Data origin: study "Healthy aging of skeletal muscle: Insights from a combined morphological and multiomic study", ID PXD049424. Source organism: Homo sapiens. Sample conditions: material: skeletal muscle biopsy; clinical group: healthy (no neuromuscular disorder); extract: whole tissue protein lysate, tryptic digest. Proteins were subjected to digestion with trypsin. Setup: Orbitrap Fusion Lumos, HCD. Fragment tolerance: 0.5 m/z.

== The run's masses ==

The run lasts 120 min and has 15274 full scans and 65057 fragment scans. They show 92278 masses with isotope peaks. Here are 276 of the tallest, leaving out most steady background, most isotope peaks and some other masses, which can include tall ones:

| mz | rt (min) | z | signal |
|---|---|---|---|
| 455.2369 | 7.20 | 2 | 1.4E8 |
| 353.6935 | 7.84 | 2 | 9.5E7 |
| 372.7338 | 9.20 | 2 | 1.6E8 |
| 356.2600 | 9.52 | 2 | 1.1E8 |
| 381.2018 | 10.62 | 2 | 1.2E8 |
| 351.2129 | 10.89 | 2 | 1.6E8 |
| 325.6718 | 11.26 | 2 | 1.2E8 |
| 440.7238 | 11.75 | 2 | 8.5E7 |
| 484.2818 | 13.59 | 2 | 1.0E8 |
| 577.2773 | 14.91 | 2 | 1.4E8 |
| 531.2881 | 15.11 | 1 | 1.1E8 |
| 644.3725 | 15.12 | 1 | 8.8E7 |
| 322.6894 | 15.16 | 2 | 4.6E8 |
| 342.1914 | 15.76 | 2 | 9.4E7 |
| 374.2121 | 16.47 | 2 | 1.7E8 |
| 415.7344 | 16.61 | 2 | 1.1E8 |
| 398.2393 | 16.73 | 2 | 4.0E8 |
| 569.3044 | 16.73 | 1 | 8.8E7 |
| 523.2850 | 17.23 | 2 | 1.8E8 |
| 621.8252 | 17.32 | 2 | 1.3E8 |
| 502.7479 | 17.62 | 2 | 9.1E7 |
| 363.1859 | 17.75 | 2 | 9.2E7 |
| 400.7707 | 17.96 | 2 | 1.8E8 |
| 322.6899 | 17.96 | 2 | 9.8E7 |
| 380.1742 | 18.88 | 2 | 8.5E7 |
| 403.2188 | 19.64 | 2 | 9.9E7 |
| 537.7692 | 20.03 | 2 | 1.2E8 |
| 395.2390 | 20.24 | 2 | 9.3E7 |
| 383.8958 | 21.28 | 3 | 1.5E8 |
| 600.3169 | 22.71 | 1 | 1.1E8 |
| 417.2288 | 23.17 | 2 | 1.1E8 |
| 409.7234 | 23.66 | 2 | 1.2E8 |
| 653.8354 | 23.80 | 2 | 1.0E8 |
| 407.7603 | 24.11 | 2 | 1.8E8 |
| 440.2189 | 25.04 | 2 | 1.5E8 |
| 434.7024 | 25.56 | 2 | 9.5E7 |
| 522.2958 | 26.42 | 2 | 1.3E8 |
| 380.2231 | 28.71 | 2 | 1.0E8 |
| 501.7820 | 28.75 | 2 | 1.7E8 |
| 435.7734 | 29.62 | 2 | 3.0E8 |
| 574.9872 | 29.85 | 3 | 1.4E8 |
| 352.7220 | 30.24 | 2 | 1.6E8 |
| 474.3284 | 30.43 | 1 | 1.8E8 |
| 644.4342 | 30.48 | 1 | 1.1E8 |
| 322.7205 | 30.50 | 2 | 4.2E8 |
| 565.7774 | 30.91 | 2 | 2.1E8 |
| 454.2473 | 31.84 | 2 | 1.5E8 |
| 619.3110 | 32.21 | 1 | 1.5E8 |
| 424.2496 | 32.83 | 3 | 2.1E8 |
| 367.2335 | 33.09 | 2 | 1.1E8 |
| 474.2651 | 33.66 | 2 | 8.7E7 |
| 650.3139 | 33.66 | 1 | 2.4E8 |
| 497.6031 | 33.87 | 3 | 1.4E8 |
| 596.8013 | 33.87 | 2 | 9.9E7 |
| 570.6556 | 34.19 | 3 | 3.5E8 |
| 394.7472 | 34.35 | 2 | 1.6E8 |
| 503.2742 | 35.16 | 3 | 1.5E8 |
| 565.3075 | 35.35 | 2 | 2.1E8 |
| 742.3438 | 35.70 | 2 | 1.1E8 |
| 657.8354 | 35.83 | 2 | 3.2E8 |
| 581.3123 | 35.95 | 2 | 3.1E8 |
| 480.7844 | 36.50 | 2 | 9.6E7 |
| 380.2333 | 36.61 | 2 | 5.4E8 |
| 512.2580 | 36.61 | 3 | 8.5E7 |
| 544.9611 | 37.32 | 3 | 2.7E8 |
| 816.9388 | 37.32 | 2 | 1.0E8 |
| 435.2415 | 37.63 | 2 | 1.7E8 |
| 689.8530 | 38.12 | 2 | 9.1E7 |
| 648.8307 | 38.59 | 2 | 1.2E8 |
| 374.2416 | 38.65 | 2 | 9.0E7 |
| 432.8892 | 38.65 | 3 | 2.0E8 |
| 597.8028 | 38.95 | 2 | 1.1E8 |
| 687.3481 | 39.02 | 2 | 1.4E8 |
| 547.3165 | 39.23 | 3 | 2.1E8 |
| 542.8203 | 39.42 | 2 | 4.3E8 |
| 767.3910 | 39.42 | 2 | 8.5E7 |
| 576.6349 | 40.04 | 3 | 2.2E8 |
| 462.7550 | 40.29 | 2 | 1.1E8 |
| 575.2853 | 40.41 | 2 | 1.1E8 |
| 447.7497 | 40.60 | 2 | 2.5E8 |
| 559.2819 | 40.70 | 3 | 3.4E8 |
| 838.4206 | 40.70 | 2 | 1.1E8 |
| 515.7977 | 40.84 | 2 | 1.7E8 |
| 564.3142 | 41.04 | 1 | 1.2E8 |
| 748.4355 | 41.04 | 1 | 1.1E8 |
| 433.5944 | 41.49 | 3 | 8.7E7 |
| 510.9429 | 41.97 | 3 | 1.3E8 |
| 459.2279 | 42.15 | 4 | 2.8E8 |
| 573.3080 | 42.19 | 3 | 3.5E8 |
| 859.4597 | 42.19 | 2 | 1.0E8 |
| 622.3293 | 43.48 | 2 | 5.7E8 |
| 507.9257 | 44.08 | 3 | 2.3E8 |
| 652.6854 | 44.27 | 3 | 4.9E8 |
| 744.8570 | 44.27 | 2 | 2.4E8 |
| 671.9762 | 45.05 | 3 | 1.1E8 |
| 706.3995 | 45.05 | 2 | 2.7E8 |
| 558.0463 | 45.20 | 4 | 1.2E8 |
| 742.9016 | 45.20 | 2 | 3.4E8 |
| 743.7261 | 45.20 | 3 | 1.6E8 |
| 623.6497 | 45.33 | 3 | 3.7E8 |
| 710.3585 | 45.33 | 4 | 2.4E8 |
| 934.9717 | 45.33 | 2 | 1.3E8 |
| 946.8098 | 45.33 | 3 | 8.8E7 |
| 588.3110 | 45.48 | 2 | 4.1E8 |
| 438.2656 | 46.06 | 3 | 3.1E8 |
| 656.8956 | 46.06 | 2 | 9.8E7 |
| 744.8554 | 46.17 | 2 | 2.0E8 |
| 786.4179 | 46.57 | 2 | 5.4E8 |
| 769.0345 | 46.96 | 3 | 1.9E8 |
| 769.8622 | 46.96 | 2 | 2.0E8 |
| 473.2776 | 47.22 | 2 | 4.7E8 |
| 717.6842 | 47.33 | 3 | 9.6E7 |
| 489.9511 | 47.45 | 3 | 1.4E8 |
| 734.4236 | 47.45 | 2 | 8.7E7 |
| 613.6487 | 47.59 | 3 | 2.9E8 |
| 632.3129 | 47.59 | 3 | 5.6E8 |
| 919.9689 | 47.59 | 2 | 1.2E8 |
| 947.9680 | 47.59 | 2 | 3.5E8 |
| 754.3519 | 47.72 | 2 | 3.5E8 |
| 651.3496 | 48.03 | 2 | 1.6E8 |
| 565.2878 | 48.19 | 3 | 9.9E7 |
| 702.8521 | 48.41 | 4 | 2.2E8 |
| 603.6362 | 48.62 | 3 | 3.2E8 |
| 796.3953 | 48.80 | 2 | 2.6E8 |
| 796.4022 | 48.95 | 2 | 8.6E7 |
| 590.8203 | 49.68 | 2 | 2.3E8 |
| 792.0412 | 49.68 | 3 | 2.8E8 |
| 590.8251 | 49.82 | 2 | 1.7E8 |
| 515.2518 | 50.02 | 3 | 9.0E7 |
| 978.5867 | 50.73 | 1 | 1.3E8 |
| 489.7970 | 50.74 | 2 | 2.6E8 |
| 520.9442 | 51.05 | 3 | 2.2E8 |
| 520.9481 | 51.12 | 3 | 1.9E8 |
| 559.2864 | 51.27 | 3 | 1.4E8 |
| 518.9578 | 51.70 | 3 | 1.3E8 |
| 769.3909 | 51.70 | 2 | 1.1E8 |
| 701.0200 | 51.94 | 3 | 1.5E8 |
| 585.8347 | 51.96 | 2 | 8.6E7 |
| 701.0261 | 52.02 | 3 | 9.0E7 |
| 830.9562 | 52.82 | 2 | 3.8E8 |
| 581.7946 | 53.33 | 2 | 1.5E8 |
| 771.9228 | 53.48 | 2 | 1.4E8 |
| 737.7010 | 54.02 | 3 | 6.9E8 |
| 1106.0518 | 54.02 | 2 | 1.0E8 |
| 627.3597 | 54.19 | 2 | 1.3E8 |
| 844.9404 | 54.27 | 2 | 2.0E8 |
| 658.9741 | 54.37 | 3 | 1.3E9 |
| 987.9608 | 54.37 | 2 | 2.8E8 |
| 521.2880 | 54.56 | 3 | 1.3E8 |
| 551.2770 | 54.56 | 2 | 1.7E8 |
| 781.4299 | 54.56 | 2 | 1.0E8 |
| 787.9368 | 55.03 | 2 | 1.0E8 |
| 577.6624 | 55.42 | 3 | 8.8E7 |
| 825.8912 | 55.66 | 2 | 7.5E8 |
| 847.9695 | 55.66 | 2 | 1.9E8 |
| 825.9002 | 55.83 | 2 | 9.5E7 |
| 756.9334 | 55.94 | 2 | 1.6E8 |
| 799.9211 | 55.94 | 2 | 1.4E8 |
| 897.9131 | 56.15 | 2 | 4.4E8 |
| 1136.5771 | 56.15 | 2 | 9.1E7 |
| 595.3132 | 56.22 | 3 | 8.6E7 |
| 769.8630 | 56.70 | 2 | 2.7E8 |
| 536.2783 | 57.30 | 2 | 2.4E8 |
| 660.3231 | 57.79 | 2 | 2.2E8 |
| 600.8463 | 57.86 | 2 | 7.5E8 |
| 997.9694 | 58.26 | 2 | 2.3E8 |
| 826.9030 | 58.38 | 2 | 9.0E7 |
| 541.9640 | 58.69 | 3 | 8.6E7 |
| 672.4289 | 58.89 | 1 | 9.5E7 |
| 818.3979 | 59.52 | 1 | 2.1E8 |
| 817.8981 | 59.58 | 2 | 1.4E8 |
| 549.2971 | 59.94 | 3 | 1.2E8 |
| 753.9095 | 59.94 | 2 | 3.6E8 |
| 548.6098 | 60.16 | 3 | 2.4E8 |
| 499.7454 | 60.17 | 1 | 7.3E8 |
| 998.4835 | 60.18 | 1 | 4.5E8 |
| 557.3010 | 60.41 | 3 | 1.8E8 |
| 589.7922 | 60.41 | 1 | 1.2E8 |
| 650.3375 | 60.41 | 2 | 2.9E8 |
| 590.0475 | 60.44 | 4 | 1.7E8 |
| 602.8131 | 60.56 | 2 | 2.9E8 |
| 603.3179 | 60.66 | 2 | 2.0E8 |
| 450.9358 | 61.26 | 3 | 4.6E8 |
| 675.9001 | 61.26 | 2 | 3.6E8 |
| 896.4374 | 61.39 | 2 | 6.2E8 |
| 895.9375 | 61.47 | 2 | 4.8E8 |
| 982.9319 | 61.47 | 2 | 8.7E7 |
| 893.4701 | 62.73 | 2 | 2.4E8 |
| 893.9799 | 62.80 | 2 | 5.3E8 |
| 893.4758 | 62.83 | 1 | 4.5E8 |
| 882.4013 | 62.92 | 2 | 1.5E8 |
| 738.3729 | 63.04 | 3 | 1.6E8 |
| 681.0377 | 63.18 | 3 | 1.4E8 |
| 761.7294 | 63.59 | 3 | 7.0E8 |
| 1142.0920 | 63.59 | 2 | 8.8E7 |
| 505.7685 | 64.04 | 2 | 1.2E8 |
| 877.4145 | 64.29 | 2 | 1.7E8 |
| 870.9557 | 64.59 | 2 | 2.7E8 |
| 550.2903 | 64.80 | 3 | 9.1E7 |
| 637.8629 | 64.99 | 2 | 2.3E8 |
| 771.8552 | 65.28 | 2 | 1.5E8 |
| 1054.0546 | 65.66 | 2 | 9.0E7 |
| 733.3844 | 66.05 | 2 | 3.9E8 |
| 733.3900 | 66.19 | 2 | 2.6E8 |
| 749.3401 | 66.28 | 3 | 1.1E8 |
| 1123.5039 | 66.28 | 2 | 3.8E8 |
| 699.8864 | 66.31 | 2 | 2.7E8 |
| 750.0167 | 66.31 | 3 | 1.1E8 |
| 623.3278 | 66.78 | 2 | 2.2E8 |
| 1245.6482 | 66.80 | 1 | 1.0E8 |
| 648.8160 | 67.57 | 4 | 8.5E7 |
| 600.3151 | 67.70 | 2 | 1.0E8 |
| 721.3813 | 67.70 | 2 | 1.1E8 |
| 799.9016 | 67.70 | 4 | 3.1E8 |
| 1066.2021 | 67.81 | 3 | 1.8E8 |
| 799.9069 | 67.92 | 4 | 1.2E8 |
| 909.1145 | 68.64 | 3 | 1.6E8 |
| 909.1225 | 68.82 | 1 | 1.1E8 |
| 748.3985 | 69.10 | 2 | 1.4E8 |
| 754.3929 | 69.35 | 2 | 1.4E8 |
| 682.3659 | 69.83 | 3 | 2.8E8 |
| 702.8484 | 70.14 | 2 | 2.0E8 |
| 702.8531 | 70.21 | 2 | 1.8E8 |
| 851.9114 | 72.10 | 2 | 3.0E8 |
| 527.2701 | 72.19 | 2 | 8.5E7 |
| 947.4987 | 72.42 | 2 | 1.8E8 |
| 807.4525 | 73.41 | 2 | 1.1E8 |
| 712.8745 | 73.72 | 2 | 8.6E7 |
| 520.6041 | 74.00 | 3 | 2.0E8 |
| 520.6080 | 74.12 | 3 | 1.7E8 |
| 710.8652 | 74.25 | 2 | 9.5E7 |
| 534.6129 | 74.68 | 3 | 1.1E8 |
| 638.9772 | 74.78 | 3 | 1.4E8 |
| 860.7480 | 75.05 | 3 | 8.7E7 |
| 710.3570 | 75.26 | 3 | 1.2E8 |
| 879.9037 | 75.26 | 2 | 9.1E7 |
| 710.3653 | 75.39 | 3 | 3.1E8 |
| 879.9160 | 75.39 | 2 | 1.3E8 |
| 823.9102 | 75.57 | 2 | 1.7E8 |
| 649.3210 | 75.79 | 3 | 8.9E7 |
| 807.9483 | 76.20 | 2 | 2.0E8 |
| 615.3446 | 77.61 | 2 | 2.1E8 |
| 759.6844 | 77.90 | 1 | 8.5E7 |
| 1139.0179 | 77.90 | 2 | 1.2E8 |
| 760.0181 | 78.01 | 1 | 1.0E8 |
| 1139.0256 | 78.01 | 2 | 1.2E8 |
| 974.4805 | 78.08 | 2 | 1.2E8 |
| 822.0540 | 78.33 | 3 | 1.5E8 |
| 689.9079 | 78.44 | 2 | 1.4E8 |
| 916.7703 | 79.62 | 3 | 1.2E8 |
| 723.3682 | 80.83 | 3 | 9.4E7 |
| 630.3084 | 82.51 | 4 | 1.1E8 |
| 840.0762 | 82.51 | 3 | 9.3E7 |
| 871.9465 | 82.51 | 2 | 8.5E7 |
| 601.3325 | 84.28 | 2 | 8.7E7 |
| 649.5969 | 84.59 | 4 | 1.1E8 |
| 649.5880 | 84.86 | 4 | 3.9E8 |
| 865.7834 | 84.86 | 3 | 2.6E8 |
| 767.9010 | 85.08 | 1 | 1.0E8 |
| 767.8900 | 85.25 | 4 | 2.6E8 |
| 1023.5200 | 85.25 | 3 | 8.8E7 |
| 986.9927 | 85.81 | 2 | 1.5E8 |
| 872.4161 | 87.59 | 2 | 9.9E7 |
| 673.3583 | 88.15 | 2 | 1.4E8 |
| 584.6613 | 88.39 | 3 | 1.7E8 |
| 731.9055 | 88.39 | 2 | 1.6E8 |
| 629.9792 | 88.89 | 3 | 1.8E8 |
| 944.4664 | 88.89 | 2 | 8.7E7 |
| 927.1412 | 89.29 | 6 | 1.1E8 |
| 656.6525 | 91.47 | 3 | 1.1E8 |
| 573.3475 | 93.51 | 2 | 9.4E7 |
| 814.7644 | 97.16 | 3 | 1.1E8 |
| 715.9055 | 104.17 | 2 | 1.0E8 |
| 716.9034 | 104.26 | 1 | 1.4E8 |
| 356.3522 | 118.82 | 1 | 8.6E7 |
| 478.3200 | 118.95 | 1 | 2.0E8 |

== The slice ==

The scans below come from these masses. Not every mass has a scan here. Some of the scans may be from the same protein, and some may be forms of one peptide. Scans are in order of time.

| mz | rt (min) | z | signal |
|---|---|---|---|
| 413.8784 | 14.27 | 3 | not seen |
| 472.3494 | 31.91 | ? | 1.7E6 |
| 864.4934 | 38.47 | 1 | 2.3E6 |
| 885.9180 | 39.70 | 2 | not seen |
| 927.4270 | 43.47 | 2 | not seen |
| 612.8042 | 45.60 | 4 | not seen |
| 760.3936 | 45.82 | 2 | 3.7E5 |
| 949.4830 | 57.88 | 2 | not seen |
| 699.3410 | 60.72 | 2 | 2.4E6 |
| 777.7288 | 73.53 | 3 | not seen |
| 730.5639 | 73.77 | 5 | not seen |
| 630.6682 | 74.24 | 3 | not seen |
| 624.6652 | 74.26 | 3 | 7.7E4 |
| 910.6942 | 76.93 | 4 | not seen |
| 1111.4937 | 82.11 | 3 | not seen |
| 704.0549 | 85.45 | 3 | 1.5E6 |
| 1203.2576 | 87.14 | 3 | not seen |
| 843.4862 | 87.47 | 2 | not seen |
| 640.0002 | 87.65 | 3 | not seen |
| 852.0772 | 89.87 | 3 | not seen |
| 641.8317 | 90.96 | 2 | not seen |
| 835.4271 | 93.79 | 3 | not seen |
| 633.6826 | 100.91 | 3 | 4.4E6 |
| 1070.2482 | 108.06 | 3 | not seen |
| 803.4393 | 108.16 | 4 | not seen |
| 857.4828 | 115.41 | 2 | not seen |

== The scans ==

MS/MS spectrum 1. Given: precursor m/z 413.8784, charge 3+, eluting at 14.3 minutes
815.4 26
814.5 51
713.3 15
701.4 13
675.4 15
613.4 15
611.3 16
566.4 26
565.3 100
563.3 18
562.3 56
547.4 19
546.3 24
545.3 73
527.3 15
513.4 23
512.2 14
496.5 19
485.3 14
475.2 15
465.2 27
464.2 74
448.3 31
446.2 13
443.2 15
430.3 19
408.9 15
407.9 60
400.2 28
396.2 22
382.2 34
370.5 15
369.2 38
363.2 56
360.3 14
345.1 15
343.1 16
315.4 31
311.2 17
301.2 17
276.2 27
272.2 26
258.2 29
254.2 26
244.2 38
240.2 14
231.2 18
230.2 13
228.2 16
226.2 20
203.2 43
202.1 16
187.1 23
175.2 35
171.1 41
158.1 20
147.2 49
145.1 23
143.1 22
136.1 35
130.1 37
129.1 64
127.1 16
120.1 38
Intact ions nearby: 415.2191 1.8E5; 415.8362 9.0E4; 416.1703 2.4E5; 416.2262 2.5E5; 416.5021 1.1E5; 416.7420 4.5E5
Assignment: KDGFNITTSEK
Confidence: 0.99
From: Titin (TTN, Q8WZ42)
Fragment matches: 120.1 [imm F], 129.1 [y1-18], 147.2 [y1], 244.2 [b2], 258.2 [y2-18], 276.2 [y2], 301.2 [b3], 363.2 [y3], 407.9 [precursor-18^3], 430.3 [b8-18^2 or b4-18], 448.3 [b4], 464.2 [y4], 465.2 [y4 13C], 562.3 [b5], 563.3 [b5 13C], 565.3 [y5], 566.4 [y5 13C], 675.4 [b6]

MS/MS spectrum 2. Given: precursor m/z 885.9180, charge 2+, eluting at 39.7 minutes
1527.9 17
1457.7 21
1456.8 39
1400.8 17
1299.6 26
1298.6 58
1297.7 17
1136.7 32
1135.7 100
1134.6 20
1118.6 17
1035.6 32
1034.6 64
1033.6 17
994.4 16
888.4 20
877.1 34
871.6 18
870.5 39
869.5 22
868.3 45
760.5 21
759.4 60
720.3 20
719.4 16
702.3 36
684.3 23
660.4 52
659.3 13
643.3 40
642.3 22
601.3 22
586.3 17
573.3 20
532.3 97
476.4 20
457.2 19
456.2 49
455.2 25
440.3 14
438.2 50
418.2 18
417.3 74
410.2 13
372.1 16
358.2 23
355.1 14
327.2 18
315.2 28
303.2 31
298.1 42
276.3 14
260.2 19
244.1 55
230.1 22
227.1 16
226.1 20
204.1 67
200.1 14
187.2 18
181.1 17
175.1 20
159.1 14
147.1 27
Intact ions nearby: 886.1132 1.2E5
Assignment: QDAGTYTFQVQN(deam)NVGK
Confidence: 0.70
Runners-up: QDAGTYTFQVQNN(deam)VGK (0.30)
These differ only in where the modification sits.
From: Titin (TTN, Q8WZ42)
Fragment matches for the first candidate: 147.1 [y1], 187.2 [y2-17], 204.1 [y2], 226.1 [b2-18], 244.1 [b2], 298.1 [b3-17], 303.2 [y3], 315.2 [b3], 355.1 [b4-17], 372.1 [b4], 417.3 [y4], 418.2 [y4 13C], 455.2 [b5-18], 456.2 [b5-17], 457.2 [b5-17 13C], 532.3 [y5], 642.3 [y6-18], 643.3 [y6-17], 660.4 [y6], 719.4 [b7-18], 720.3 [b7-17], 759.4 [y7], 760.5 [y7 13C], 870.5 [y8-17], 871.6 [y8-17 13C], 877.1 [precursor-18^2], 994.4 [b9-18], 1034.6 [y9], 1035.6 [y9 13C], 1118.6 [y10-17], 1135.7 [y10], 1136.7 [y10 13C], 1298.6 [y11], 1299.6 [y11 13C], 1456.8 [y13], 1457.7 [y13 13C], 1527.9 [y14]

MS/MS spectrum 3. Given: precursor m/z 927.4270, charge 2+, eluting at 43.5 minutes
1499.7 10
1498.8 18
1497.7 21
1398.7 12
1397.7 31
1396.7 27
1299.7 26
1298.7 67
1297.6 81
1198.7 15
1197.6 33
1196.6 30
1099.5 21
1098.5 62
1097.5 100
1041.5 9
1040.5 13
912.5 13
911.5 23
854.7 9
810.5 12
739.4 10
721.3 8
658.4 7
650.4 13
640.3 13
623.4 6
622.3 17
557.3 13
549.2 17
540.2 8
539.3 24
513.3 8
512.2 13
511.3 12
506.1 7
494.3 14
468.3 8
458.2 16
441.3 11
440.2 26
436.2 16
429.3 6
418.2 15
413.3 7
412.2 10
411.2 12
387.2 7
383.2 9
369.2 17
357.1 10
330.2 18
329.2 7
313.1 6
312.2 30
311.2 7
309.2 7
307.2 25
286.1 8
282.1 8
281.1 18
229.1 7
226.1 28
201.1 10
Assignment: AGPMTVTVGETC(cam)TLEC(cam)K
Confidence: 0.99
From: Titin (TTN, Q8WZ42)
Fragment matches: 226.1 [b3], 307.2 [y2], 329.2 [a4], 357.1 [b4], 418.2 [y3-18], 436.2 [y3], 440.2 [b5-18], 441.3 [b5-18 13C], 458.2 [b5], 539.3 [b6-18], 540.2 [b6-18 13C], 549.2 [y4 or y9^2], 557.3 [b6], 640.3 [b7-18], 650.4 [y5], 658.4 [b7], 739.4 [b8-18], 810.5 [y6], 911.5 [y7], 912.5 [y7 13C], 1040.5 [y8], 1041.5 [y8 13C], 1097.5 [y9], 1098.5 [y9 13C], 1196.6 [y10], 1297.6 [y11], 1298.7 [y11 13C], 1396.7 [y12], 1497.7 [y13], 1498.8 [y13 13C]

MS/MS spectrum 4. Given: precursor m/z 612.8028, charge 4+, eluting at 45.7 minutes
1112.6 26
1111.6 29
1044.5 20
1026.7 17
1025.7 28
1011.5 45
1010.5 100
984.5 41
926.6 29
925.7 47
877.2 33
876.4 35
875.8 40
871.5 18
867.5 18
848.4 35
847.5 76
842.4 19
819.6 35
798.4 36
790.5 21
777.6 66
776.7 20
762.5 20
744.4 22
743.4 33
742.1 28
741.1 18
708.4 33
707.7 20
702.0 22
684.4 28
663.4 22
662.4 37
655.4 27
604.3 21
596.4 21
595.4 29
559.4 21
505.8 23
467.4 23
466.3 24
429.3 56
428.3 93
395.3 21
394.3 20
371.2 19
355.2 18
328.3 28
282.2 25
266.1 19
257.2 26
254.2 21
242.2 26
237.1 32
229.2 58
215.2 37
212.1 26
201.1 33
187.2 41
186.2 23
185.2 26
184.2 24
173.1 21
Assignment: NNVASLVINKVDHSDVGEYSC(cam)K
Confidence: 0.99
From: Titin (TTN, Q8WZ42)
Fragment matches: 201.1 [a2], 212.1 [b2-17], 229.2 [b2], 328.3 [b3], 371.2 [a4], 394.3 [y3], 655.4 [y17^3], 741.1 [y20^3], 743.4 [y6], 762.5 [y13^2], 819.6 [y14^2], 842.4 [y7], 875.8 [y15^2], 925.7 [y16^2], 1025.7 [y18^2 or a10], 1044.5 [y9]

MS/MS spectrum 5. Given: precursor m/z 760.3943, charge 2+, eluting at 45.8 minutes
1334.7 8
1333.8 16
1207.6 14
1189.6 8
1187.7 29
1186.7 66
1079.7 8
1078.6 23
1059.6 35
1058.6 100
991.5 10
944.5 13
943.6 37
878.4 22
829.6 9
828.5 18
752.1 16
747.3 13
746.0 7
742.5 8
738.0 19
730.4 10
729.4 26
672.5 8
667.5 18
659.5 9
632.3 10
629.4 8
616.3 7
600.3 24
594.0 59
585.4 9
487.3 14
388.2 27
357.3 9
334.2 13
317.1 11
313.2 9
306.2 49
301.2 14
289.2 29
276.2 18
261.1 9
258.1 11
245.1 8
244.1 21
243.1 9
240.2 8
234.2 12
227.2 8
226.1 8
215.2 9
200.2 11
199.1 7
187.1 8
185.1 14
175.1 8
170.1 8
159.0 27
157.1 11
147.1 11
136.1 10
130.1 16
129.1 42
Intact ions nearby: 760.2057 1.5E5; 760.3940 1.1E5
Assignment: WFKDDVELVSGPK
Confidence: 0.99
From: Titin (TTN, Q8WZ42)
Fragment matches: 129.1 [y1-18], 147.1 [y1], 226.1 [y2-18], 227.2 [y2-17], 244.1 [y2], 301.2 [y3], 306.2 [a2], 334.2 [b2], 388.2 [y4], 487.3 [y5], 594.0 [y11^2], 600.3 [y6], 667.5 [y12^2], 729.4 [y7], 730.4 [y7 13C], 828.5 [y8], 829.6 [y8 13C], 943.6 [y9], 944.5 [y9 13C], 1058.6 [y10], 1059.6 [y10 13C], 1186.7 [y11], 1187.7 [y11 13C], 1333.8 [y12], 1334.7 [y12 13C]

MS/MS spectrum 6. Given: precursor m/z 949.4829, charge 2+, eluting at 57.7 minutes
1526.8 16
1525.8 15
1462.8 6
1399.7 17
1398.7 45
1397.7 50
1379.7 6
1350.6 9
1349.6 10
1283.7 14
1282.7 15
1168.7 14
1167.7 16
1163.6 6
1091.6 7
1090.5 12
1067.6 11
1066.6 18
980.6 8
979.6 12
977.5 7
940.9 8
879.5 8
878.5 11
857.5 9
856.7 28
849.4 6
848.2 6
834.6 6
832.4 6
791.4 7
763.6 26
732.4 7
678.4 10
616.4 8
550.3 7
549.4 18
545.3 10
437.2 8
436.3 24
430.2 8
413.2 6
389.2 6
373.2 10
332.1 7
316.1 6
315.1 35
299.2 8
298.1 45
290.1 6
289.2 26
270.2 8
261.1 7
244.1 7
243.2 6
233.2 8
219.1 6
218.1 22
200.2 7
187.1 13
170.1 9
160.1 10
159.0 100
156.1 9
Assignment: SVWKDDTSTSLELFAAK
Confidence: 0.99
From: Titin (TTN, Q8WZ42)
Fragment matches: 159.0 [imm W], 170.1 [b2-17], 187.1 [b2], 200.2 [y2-18], 218.1 [y2], 289.2 [y3], 373.2 [b3], 436.3 [y4], 437.2 [y4 13C], 549.4 [y5], 550.3 [y5 13C], 616.4 [b5], 678.4 [y6], 763.6 [y14^2], 791.4 [y7], 832.4 [b7], 856.7 [y15^2], 878.5 [y8], 879.5 [y8 13C], 979.6 [y9], 980.6 [y9 13C], 1066.6 [y10], 1067.6 [y10 13C], 1090.5 [b10-17], 1091.6 [b10-17 13C], 1167.7 [y11], 1168.7 [y11 13C], 1282.7 [y12], 1283.7 [y12 13C], 1349.6 [b12], 1350.6 [b12 13C], 1379.7 [y13-18], 1397.7 [y13], 1398.7 [y13 13C], 1462.8 [b13], 1525.8 [y14], 1526.8 [y14 13C]

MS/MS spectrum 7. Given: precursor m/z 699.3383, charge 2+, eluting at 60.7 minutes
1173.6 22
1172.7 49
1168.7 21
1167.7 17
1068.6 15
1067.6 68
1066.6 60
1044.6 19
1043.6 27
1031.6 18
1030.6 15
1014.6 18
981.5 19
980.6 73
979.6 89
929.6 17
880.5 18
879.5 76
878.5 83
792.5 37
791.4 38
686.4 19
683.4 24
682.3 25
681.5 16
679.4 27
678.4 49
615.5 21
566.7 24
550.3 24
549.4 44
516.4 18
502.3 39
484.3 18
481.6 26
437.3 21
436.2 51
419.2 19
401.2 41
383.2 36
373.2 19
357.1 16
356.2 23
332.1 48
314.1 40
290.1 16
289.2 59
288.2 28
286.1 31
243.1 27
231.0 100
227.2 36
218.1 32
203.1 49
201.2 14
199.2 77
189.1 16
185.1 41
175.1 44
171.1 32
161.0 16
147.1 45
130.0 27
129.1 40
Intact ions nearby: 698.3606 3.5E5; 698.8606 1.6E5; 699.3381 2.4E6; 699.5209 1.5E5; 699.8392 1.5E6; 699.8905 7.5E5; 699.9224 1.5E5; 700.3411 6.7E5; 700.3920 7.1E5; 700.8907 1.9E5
Compared with scan 6, this peptide measures about 500.29 Da lighter. The peaks in common include scan 6's y4, y5, y6, y7, y8, y9, y10 and y11. Shifted by that mass: that scan's b7 to 332.1 (b3 here).
Assignment: DDTSTSLELFAAK
Confidence: 0.90
From: Titin (TTN, Q8WZ42)
Fragment matches: 129.1 [y1-18], 147.1 [y1], 201.2 [y2-17], 203.1 [a2], 218.1 [y2], 231.0 [b2], 289.2 [y3], 314.1 [b3-18], 332.1 [b3], 401.2 [b4-18], 419.2 [b4 or y4-17], 436.2 [y4], 437.3 [y4 13C], 549.4 [y5], 678.4 [y6], 679.4 [y6 13C], 791.4 [y7], 878.5 [y8], 979.6 [y9], 1066.6 [y10], 1167.7 [y11]

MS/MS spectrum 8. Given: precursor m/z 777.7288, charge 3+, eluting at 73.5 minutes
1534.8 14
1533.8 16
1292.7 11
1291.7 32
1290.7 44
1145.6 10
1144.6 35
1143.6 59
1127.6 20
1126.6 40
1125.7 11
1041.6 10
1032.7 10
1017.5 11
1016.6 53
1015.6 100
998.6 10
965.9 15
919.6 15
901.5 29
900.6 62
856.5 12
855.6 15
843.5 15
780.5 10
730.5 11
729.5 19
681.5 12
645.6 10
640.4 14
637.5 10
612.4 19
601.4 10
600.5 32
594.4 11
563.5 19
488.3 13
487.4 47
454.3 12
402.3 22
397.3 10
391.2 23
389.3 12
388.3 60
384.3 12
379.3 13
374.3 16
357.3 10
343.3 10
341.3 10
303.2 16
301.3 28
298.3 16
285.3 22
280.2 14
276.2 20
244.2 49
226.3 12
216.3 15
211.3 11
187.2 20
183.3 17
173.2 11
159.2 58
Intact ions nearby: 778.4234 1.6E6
Assignment: VSGSAPISVGWFQDGNEIVSGPK
Confidence: 0.99
From: Titin (TTN, Q8WZ42)
Fragment matches: 159.2 [imm W], 187.2 [b2], 216.3 [a3], 226.3 [y2-18 or b3-18], 244.2 [y2 or b3], 301.3 [y3], 303.2 [a4], 374.3 [a5], 384.3 [b5-18], 388.3 [y4], 389.3 [y4 13C], 402.3 [b5], 487.4 [y5], 488.3 [y5 13C], 563.5 [y11-18^2], 594.4 [b7-18], 600.5 [y6], 601.4 [y6 13C], 612.4 [b7], 681.5 [b8-18], 729.5 [y7], 730.5 [y7 13C], 780.5 [b9-18], 843.5 [y8], 855.6 [b10], 900.6 [y9], 901.5 [y9 13C], 965.9 [y18^2], 998.6 [y10-17], 1015.6 [y10], 1016.6 [y10 13C], 1041.6 [b11], 1125.7 [y11-18], 1126.6 [y11-17], 1127.6 [y11-17 13C], 1143.6 [y11], 1144.6 [y11 13C], 1290.7 [y12], 1291.7 [y12 13C], 1533.8 [y14], 1534.8 [y14 13C]

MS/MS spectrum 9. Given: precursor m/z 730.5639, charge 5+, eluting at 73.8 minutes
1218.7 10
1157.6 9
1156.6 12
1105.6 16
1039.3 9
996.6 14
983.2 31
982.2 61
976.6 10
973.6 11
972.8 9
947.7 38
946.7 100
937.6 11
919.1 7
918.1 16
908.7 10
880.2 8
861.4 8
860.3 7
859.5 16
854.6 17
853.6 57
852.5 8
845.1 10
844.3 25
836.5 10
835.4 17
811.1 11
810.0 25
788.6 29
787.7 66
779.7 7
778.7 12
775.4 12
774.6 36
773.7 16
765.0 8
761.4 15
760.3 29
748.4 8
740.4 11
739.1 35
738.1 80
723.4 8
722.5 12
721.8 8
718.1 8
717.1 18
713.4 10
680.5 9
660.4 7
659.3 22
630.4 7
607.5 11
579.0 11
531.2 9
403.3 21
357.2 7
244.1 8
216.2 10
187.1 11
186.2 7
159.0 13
Assignment: KSPFFDIKPVSIDVIAGESADFEC(cam)HVTGAQPMR
Confidence: 0.99
From: Titin (TTN, Q8WZ42)
Fragment matches: 216.2 [b2], 403.3 [y3], 531.2 [y4], 579.0 [y10^2], 607.5 [b5], 659.3 [y6], 660.4 [y6 13C], 680.5 [b12^2], 717.1 [y12^2], 722.5 [b6], 738.1 [b13^2], 760.3 [y7], 761.4 [y7 13C], 774.6 [y13^2], 787.7 [b14^2], 810.0 [y14^2], 835.4 [b7], 836.5 [b7 13C], 853.6 [y15^2], 859.5 [y8], 860.3 [y8 13C], 918.1 [y16^2], 937.6 [y17-18^2], 946.7 [y17^2], 972.8 [b18^2], 976.6 [y27^3], 982.2 [y18^2], 996.6 [y9], 1156.6 [y10], 1157.6 [y10 13C], 1218.7 [a11]

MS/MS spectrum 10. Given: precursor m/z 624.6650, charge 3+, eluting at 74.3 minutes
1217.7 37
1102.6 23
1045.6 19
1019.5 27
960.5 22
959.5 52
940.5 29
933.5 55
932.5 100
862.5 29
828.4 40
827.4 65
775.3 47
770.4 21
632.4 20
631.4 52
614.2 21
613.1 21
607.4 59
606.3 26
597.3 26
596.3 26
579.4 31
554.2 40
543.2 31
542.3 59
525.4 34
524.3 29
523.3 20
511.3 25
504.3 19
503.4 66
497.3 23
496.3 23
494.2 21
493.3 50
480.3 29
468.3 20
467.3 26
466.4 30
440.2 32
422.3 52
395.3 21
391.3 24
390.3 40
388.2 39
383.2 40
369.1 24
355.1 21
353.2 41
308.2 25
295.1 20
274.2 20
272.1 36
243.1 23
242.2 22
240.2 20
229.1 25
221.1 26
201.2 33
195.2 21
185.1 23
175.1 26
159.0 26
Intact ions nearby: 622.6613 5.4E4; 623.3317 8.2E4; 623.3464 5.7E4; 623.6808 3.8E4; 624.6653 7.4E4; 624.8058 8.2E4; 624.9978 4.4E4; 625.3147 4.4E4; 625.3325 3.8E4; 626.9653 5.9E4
Assignment: HGISFIDGLAT(-h2o)FQISGAR
Confidence: 0.55
Runners-up: other (0.45)
From: Titin (TTN, Q8WZ42), if the peptide is right
Fragment matches: 175.1 [y1], 195.2 [b2], 229.1 [y2-17], 308.2 [b3], 390.3 [y4], 395.3 [b4], 497.3 [b10-18^2], 503.4 [y5], 504.3 [y5 13C], 523.3 [y10^2], 524.3 [b5-18], 542.3 [b5], 631.4 [y6], 632.4 [y6 13C], 770.4 [b7], 827.4 [b8], 828.4 [b8 13C], 932.5 [y9], 933.5 [y9 13C], 940.5 [b9], 1045.6 [y10], 1102.6 [y11], 1217.7 [y12]

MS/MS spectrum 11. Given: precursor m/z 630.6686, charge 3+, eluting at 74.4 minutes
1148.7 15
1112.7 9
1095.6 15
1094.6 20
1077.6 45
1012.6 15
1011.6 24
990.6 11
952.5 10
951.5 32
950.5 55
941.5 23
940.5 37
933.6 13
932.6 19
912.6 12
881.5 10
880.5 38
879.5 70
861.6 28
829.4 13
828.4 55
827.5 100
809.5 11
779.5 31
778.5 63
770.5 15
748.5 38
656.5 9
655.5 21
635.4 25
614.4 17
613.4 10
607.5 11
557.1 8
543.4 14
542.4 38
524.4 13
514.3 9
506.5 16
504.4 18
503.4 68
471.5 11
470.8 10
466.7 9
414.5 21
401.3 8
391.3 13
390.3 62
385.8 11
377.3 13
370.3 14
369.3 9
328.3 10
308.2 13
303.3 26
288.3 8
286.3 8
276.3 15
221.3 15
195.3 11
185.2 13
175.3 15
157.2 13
Assignment: HGISFIDGLATFQISGAR
Confidence: 0.99
From: Titin (TTN, Q8WZ42)
Fragment matches: 157.2 [y1-18], 175.3 [y1], 286.3 [y3-17], 303.3 [y3], 308.2 [b3], 328.3 [b6^2], 377.3 [b4-18], 385.8 [b7^2], 390.3 [y4], 391.3 [y4 13C], 414.5 [b8^2], 470.8 [b9^2], 503.4 [y5], 504.4 [y5 13C], 506.5 [b10^2], 514.3 [a5], 524.4 [b5-18], 542.4 [b5], 543.4 [b5 13C], 557.1 [b11^2], 613.4 [y6-18], 614.4 [y6-17], 655.5 [b6], 656.5 [b6 13C], 748.5 [y14^2], 770.5 [b7], 778.5 [y7], 779.5 [y7 13C], 809.5 [b8-18], 827.5 [b8], 828.4 [b8 13C], 861.6 [y8-18], 879.5 [y8], 880.5 [y8 13C], 932.6 [y9-18], 933.6 [y9-18 13C], 940.5 [b9], 941.5 [b9 13C], 950.5 [y9], 951.5 [y9 13C], 1011.6 [b10], 1012.6 [b10 13C], 1094.6 [b11-18], 1095.6 [b11-18 13C], 1112.7 [b11]

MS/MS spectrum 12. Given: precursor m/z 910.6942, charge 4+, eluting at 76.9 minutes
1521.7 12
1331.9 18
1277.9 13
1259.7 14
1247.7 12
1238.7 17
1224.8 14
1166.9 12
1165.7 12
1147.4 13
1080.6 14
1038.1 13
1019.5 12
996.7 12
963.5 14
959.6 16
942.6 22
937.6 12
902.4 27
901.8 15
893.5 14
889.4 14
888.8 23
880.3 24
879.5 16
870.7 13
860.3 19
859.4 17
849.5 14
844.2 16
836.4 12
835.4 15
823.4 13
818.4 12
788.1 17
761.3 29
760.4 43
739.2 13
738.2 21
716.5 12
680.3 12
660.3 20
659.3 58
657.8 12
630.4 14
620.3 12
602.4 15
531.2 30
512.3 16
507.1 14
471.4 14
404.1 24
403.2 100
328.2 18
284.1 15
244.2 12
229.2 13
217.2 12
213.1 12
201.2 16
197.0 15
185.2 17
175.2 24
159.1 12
Against scan 9, this peptide measures about 9.04 Da lighter. The peaks in common include that scan's b7, b12^2, b13^2, y3, y4, y6, y7 and y8. Shifted by that mass: scan 9's y10 to 1147.4.
Assignment: KSPFFDIKPVSIDVIAGESADFEC(triox)HVTGAQPMR
Confidence: 0.90
From: Titin (TTN, Q8WZ42)
Fragment matches: 175.2 [y1], 403.2 [y3], 404.1 [y3 13C], 531.2 [y4], 602.4 [y5], 659.3 [y6], 660.3 [y6 13C], 680.3 [b12^2], 738.2 [b13^2], 760.4 [y7], 818.4 [b7-17], 835.4 [b7], 844.2 [b15^2], 859.4 [y8], 879.5 [b16^2], 963.5 [b8], 1147.4 [y10]

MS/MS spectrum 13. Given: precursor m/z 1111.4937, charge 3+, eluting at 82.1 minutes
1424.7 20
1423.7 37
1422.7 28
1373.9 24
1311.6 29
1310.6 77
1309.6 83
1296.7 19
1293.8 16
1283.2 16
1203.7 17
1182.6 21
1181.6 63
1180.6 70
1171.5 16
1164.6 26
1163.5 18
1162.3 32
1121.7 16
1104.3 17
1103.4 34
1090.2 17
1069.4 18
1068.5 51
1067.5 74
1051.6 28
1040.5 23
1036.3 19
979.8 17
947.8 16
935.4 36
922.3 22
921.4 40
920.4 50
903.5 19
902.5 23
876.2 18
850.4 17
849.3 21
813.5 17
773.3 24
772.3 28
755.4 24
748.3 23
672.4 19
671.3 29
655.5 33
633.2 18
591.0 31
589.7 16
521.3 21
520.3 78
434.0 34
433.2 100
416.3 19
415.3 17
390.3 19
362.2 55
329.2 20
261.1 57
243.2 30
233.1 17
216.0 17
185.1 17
Assignment: FSFHDNTAFLEISQLEGTDSGTYTC(triox)SATNK
Confidence: 0.90
From: Titin (TTN, Q8WZ42)
Fragment matches: 243.2 [y2-18], 261.1 [y2], 362.2 [y3], 415.3 [y4-18], 416.3 [y4-17 or b7-18^2], 433.2 [y4], 434.0 [y4 13C], 520.3 [y5], 521.3 [y5 13C], 591.0 [b10^2 or y11^2], 655.5 [b11^2], 671.3 [y6], 748.3 [b6], 755.4 [y7-17 or b13^2], 772.3 [y7], 849.3 [b7], 876.2 [b15^2], 902.5 [b8-18], 920.4 [b8], 935.4 [y8], 1036.3 [y9], 1067.5 [b9], 1068.5 [b9 13C], 1180.6 [b10 or y11], 1309.6 [b11], 1310.6 [b11 13C], 1422.7 [b12]

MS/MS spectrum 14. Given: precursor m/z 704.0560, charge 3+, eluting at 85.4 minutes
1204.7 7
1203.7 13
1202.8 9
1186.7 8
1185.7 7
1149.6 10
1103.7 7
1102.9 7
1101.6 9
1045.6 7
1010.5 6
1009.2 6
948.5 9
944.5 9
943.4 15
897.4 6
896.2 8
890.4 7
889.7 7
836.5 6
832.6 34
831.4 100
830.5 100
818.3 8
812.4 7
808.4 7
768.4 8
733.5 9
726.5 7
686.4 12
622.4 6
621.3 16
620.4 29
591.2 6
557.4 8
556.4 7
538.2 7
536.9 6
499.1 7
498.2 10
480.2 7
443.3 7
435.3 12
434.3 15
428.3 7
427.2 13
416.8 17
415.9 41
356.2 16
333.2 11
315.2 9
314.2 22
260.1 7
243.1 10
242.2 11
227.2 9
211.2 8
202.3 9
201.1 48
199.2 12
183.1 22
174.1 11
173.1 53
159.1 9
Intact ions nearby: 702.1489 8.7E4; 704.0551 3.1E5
Assignment: SIILESTYTGTLPISVTWK selected as M+1
Confidence: 0.99
From: Titin (TTN, Q8WZ42)
Fragment matches: 159.1 [imm W], 173.1 [a2], 183.1 [b2-18], 201.1 [b2], 314.2 [b3], 333.2 [y2], 415.9 [y7^2], 427.2 [b4], 434.3 [y3], 556.4 [b5], 620.4 [y5], 726.5 [b7-18], 733.5 [y6], 768.4 [y14-18^2], 812.4 [y7-18], 830.5 [y7], 1101.6 [y10], 1185.7 [y11-17], 1202.8 [y11]

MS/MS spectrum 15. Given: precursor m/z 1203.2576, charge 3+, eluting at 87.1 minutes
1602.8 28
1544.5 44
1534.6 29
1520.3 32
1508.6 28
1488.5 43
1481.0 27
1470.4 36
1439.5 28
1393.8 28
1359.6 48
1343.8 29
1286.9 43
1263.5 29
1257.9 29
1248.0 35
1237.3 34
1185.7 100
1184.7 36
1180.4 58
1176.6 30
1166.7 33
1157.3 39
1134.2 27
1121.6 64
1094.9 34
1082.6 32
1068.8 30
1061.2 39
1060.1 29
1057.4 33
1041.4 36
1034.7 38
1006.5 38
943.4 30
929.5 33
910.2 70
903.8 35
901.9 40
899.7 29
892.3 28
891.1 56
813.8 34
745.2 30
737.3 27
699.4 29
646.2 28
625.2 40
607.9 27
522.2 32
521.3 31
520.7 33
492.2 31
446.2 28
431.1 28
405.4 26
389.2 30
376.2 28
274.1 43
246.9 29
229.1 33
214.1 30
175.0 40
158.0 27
Assignment: GSFIDLEC(cam)IVAGSHPISIQWFKDDQEISASEK selected as M+1
Confidence: 0.85
Runners-up: other (0.15)
From: Titin (TTN, Q8WZ42)
Fragment matches: 405.4 [b4], 446.2 [y8^2], 521.3 [y5], 892.3 [b17^2], 1006.5 [y9], 1061.2 [y18^2], 1082.6 [b29^3], 1121.6 [y10], 1237.3 [y22^2], 1286.9 [y23^2], 1544.5 [y27^2]

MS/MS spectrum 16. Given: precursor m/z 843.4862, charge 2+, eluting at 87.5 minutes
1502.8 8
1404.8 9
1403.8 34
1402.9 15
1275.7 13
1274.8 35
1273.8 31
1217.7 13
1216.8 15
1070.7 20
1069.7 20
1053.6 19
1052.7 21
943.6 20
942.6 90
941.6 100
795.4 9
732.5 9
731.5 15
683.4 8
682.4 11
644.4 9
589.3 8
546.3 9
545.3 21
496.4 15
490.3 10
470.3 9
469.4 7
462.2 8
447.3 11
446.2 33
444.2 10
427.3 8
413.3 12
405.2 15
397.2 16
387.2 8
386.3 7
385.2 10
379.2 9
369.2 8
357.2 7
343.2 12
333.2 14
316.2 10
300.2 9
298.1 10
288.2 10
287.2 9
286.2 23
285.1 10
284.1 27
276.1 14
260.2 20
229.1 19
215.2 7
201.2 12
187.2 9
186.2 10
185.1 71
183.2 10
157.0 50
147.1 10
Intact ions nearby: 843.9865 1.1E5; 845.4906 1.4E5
Assignment: AIVEGFQPISVVWLK
Confidence: 0.99
From: Titin (TTN, Q8WZ42)
Fragment matches: 147.1 [y1], 157.0 [a2], 185.1 [b2], 260.2 [y2], 284.1 [b3], 385.2 [a4], 413.3 [b4], 446.2 [y3], 447.3 [y3 13C], 470.3 [b5], 545.3 [y4], 546.3 [y4 13C], 589.3 [a6], 644.4 [y5], 731.5 [y6], 732.5 [y6 13C], 941.6 [y8], 1052.7 [y9-17], 1069.7 [y9], 1216.8 [y10], 1217.7 [y10 13C], 1273.8 [y11], 1402.9 [y12]

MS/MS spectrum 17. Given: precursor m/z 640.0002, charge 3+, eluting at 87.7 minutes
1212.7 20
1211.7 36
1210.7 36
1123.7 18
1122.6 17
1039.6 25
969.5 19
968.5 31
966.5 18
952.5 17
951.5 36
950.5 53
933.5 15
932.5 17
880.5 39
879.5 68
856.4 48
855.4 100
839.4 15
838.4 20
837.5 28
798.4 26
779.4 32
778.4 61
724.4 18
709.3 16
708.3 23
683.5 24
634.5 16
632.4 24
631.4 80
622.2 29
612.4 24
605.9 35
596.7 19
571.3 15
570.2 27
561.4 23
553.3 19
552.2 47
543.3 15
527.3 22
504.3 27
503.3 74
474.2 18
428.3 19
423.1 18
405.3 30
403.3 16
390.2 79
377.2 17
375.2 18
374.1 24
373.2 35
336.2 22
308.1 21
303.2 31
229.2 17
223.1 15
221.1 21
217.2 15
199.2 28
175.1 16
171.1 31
Against scan 11, the neutral mass is about 27.99 Da heavier. Shared peaks include that scan's y1, y3, y4, y5, y7, y8 and y9. Moved by the same mass: that scan's b3 to 336.2, b5 to 570.2, b6 to 683.5, b7 to 798.4, b8 to 855.4.
Assignment: (fo)-HGISFIDGLATFQISGAR
Confidence: 0.65
Runners-up: other (0.35)
From: Titin (TTN, Q8WZ42), if the peptide is right
Fragment matches: 175.1 [y1], 223.1 [b2], 229.2 [y2-17], 303.2 [y3], 308.1 [a3], 336.2 [b3], 373.2 [y4-17], 390.2 [y4], 405.3 [b4-18], 423.1 [b4], 428.3 [b8^2], 503.3 [y5], 504.3 [y5 13C], 570.2 [b5], 631.4 [y6], 632.4 [y6 13C], 683.5 [b6], 708.3 [b13^2], 778.4 [y7], 779.4 [y7 13C], 798.4 [b7], 855.4 [b8], 856.4 [b8 13C], 879.5 [y8], 880.5 [y8 13C], 932.5 [y9-18], 950.5 [y9], 951.5 [y9 13C], 968.5 [b9], 969.5 [b9 13C], 1039.6 [b10]

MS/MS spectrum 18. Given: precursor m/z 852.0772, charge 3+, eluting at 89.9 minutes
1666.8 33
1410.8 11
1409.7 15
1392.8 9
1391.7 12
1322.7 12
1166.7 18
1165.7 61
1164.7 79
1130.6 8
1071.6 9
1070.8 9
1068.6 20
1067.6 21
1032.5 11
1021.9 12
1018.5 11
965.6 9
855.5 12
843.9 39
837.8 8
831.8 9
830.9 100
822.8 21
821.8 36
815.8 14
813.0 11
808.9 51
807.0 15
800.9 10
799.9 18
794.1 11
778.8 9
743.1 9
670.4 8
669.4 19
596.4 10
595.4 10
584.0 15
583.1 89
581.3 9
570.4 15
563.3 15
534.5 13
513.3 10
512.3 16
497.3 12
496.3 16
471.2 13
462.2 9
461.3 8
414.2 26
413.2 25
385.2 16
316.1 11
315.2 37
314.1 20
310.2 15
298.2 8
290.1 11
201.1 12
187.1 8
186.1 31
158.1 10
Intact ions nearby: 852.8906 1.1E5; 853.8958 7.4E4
Assignment: NAEVSLEC(cam)ELSGTPPFEVVWYK
Confidence: 0.99
From: Titin (TTN, Q8WZ42)
Fragment matches: 158.1 [a2], 186.1 [b2], 298.2 [y4^2 or b3-17], 310.2 [y2], 315.2 [b3], 414.2 [b4], 496.3 [y3], 534.5 [y8^2], 583.1 [y9^2], 595.4 [y4], 596.4 [b6-18], 1018.5 [y17-18^2], 1032.5 [b9], 1067.6 [y8], 1164.7 [y9], 1165.7 [y9 13C], 1322.7 [y11], 1391.7 [y12-18], 1392.8 [y12-18 13C], 1409.7 [y12], 1410.8 [y12 13C]

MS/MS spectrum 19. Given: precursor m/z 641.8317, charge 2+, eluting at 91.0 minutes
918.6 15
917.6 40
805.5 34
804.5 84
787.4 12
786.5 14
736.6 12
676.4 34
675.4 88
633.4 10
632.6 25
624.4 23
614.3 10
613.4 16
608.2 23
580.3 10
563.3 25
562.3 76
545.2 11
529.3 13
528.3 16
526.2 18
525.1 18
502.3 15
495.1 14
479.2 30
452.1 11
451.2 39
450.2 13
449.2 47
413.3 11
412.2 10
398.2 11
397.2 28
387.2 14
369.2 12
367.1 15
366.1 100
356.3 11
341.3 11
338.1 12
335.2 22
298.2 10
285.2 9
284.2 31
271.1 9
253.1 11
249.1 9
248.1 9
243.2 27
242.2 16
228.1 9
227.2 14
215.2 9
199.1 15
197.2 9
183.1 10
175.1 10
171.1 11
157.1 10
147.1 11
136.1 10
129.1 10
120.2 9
Assignment: TC(triox)ILEILNSTK
Confidence: 0.85
Runners-up: other (0.15)
From: Titin (TTN, Q8WZ42)
Fragment matches: 129.1 [y1-18], 147.1 [y1], 248.1 [y2], 253.1 [b2], 335.2 [y3], 338.1 [a3], 366.1 [b3], 367.1 [b3 13C], 449.2 [y4], 450.2 [y4 13C], 479.2 [b4], 545.2 [y5-17], 562.3 [y5], 563.3 [y5 13C], 608.2 [b5], 675.4 [y6], 676.4 [y6 13C], 786.5 [y7-18], 804.5 [y7], 805.5 [y7 13C], 917.6 [y8], 918.6 [y8 13C]

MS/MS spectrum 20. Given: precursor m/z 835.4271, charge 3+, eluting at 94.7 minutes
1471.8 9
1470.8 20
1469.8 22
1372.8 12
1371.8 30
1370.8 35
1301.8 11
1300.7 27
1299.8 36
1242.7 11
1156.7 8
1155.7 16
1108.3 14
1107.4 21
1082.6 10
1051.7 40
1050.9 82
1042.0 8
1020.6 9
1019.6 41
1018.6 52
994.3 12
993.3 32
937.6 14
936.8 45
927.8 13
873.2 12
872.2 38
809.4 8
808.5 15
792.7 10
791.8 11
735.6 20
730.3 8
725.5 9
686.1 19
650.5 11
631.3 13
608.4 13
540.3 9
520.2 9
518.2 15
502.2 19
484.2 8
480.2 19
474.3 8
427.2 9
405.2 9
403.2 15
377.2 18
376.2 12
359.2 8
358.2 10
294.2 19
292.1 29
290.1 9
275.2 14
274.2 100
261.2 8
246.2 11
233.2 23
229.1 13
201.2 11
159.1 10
Assignment: GSFIDLEC(cam)IVAGSHPISIQWFK
Confidence: 0.99
From: Titin (TTN, Q8WZ42)
Fragment matches: 159.1 [imm W], 274.2 [b3-18], 292.1 [b3], 294.2 [y2], 377.2 [a4], 405.2 [b4], 480.2 [y3], 502.2 [b5-18], 520.2 [b5], 608.4 [y4], 650.5 [y11^2], 686.1 [y12^2], 735.6 [y13^2], 808.5 [y6], 809.4 [y6 13C], 872.2 [y15^2], 936.8 [y16^2], 993.3 [y17^2], 1018.6 [y8], 1019.6 [y8 13C], 1050.9 [y18^2], 1107.4 [y19^2], 1155.7 [y9], 1156.7 [y9 13C], 1242.7 [y10], 1299.8 [y11], 1300.7 [y11 13C], 1370.8 [y12], 1371.8 [y12 13C], 1469.8 [y13], 1470.8 [y13 13C]

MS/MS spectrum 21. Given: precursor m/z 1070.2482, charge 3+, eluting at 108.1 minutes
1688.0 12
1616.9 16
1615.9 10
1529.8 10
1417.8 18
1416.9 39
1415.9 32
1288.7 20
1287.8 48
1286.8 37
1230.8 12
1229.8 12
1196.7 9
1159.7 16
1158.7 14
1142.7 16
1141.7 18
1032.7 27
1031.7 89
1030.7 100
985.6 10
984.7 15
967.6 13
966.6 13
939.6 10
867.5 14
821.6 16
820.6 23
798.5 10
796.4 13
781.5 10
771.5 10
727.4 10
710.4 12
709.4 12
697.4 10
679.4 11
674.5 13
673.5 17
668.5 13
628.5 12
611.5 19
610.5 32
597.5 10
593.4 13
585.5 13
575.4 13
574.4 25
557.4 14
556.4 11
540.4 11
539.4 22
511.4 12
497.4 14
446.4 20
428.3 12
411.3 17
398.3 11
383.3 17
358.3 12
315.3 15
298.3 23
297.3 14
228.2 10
Assignment: LNSLTVVAGEPAELQASIEGAQPIFVQWLK
Confidence: 0.99
From: Titin (TTN, Q8WZ42)
Fragment matches: 228.2 [b2], 297.3 [b3-18], 298.3 [b3-17], 315.3 [b3], 428.3 [b4 or y3-18], 446.4 [y3], 511.4 [b5-18], 556.4 [y4-18], 557.4 [y4-17], 574.4 [y4], 575.4 [y4 13C], 610.5 [b6-18], 628.5 [b6], 673.5 [y5], 709.4 [b7-18], 727.4 [b7], 781.5 [b8-17], 798.5 [b8], 820.6 [y6], 966.6 [b10-18], 984.7 [b10], 985.6 [b10 13C], 1030.7 [y8], 1141.7 [y9-17], 1142.7 [y9-17 13C], 1158.7 [y9], 1229.8 [y10], 1286.8 [y11], 1415.9 [y12], 1615.9 [y14]

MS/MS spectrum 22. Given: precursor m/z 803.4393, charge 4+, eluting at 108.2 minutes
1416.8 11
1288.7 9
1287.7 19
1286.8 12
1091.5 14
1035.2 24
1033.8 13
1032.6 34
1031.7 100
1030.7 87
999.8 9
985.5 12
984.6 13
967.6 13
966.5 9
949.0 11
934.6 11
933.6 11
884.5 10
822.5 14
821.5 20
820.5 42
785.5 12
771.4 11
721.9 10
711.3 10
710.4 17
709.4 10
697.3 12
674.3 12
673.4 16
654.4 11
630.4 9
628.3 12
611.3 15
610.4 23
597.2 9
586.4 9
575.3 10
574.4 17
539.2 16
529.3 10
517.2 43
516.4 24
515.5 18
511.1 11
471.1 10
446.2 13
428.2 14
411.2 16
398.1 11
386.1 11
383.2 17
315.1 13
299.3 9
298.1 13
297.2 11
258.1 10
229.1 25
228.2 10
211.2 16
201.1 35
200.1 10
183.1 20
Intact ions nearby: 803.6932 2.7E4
Assignment: LNSLTVVAGEPAELQASIEGAQPIFVQWLK selected as M+2
Confidence: 0.85
Runners-up: other (0.15)
From: Titin (TTN, Q8WZ42)
Fragment matches: 200.1 [a2], 211.2 [b2-17], 228.2 [b2], 297.2 [b3-18], 298.1 [b3-17], 315.1 [b3], 411.2 [b4-17 or y6^2], 428.2 [b4], 446.2 [y3], 529.3 [b5], 574.4 [y4], 610.4 [b6-18], 628.3 [b6], 673.4 [y5], 709.4 [b7-18], 710.4 [b7-17], 711.3 [b7-17 13C], 820.5 [y6], 821.5 [y6 13C], 933.6 [y7], 966.5 [b10-18], 984.6 [b10], 1030.7 [y8], 1286.8 [y11]

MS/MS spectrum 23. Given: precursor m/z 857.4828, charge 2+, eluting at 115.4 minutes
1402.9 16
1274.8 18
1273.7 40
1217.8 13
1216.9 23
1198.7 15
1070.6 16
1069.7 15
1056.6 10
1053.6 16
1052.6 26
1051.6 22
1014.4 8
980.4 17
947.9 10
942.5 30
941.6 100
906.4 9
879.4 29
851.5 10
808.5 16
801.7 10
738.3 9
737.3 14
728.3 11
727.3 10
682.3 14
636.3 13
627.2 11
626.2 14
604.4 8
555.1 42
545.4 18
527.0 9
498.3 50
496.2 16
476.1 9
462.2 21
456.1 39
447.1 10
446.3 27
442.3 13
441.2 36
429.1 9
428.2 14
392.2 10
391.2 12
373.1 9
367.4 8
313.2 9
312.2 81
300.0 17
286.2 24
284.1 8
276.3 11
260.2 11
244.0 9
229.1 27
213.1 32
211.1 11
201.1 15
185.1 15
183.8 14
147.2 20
Compared with scan 16, the neutral mass is about 27.99 Da heavier. Recurring here: scan 16's y2, y3, y4, y8, y9, y10, y11 and y12. Moved by the same mass: that scan's b2 to 213.1, b3 to 312.2, b4 to 441.2, b5 to 498.3.
Assignment: (fo)-AIVEGFQPISVVWLK
Confidence: 0.90
From: Titin (TTN, Q8WZ42)
Fragment matches: 147.2 [y1], 185.1 [a2], 213.1 [b2], 260.2 [y2], 312.2 [b3], 441.2 [b4], 442.3 [b4 13C], 446.3 [y3], 447.1 [y3 13C], 498.3 [b5], 545.4 [y4], 941.6 [y8], 942.5 [y8 13C], 1052.6 [y9-17 or b10-18], 1069.7 [y9], 1070.6 [b10], 1198.7 [y10-18], 1216.9 [y10], 1217.8 [y10 13C], 1273.7 [y11], 1274.8 [y11 13C], 1402.9 [y12]

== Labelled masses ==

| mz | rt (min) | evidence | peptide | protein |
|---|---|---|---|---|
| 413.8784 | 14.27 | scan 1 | KDGFNITTSEK | TTN |
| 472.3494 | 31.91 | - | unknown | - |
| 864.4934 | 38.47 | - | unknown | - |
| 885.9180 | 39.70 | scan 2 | QDAGTYTFQVQN(deam)NVGK (site uncertain) | TTN |
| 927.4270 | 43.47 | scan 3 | AGPMTVTVGETC(cam)TLEC(cam)K | TTN |
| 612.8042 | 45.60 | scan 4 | NNVASLVINKVDHSDVGEYSC(cam)K | TTN |
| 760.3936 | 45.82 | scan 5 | WFKDDVELVSGPK | TTN |
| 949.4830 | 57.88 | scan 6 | SVWKDDTSTSLELFAAK | TTN |
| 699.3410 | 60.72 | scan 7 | DDTSTSLELFAAK | TTN |
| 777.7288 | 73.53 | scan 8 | VSGSAPISVGWFQDGNEIVSGPK | TTN |
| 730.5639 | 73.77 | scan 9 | KSPFFDIKPVSIDVIAGESADFEC(cam)HVTGAQPMR | TTN |
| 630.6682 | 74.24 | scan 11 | HGISFIDGLATFQISGAR | TTN |
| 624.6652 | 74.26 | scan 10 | HGISFIDGLAT(-h2o)FQISGAR (uncertain) | TTN, if the peptide is right |
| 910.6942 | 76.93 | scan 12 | KSPFFDIKPVSIDVIAGESADFEC(triox)HVTGAQPMR | TTN |
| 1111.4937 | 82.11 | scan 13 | FSFHDNTAFLEISQLEGTDSGTYTC(triox)SATNK | TTN |
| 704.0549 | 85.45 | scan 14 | SIILESTYTGTLPISVTWK selected as M+1 | TTN |
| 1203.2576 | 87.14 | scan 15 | GSFIDLEC(cam)IVAGSHPISIQWFKDDQEISASEK selected as M+1 | TTN |
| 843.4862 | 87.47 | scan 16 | AIVEGFQPISVVWLK | TTN |
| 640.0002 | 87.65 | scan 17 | (fo)-HGISFIDGLATFQISGAR (uncertain) | TTN, if the peptide is right |
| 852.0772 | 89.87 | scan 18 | NAEVSLEC(cam)ELSGTPPFEVVWYK | TTN |
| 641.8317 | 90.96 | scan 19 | TC(triox)ILEILNSTK | TTN |
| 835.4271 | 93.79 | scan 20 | GSFIDLEC(cam)IVAGSHPISIQWFK | TTN |
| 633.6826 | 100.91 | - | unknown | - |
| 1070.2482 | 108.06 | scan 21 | LNSLTVVAGEPAELQASIEGAQPIFVQWLK | TTN |
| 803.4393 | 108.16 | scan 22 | LNSLTVVAGEPAELQASIEGAQPIFVQWLK selected as M+2 | TTN |
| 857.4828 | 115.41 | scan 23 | (fo)-AIVEGFQPISVVWLK | TTN |

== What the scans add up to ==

- Scans 1, 2, 3, 4, 5, 6, 7, 8, 9, 11, 12, 13, 14, 15, 16, 18, 19, 20, 21, 22 and 23: 18 peptides of Titin (TTN, Q8WZ42). These scans cover residues 5616-5647, 5650-5679, 5742-5758, 5835-5852, 6290-6302, 6458-6479, 6543-6572, 6637-6653, 6696-6711, 6929-6958, 6967-6977, 7196-7228, 7499-7513, 7691-7713 and 7999-8020 of its 34350 residues. Scans 10 and 17 may belong here too.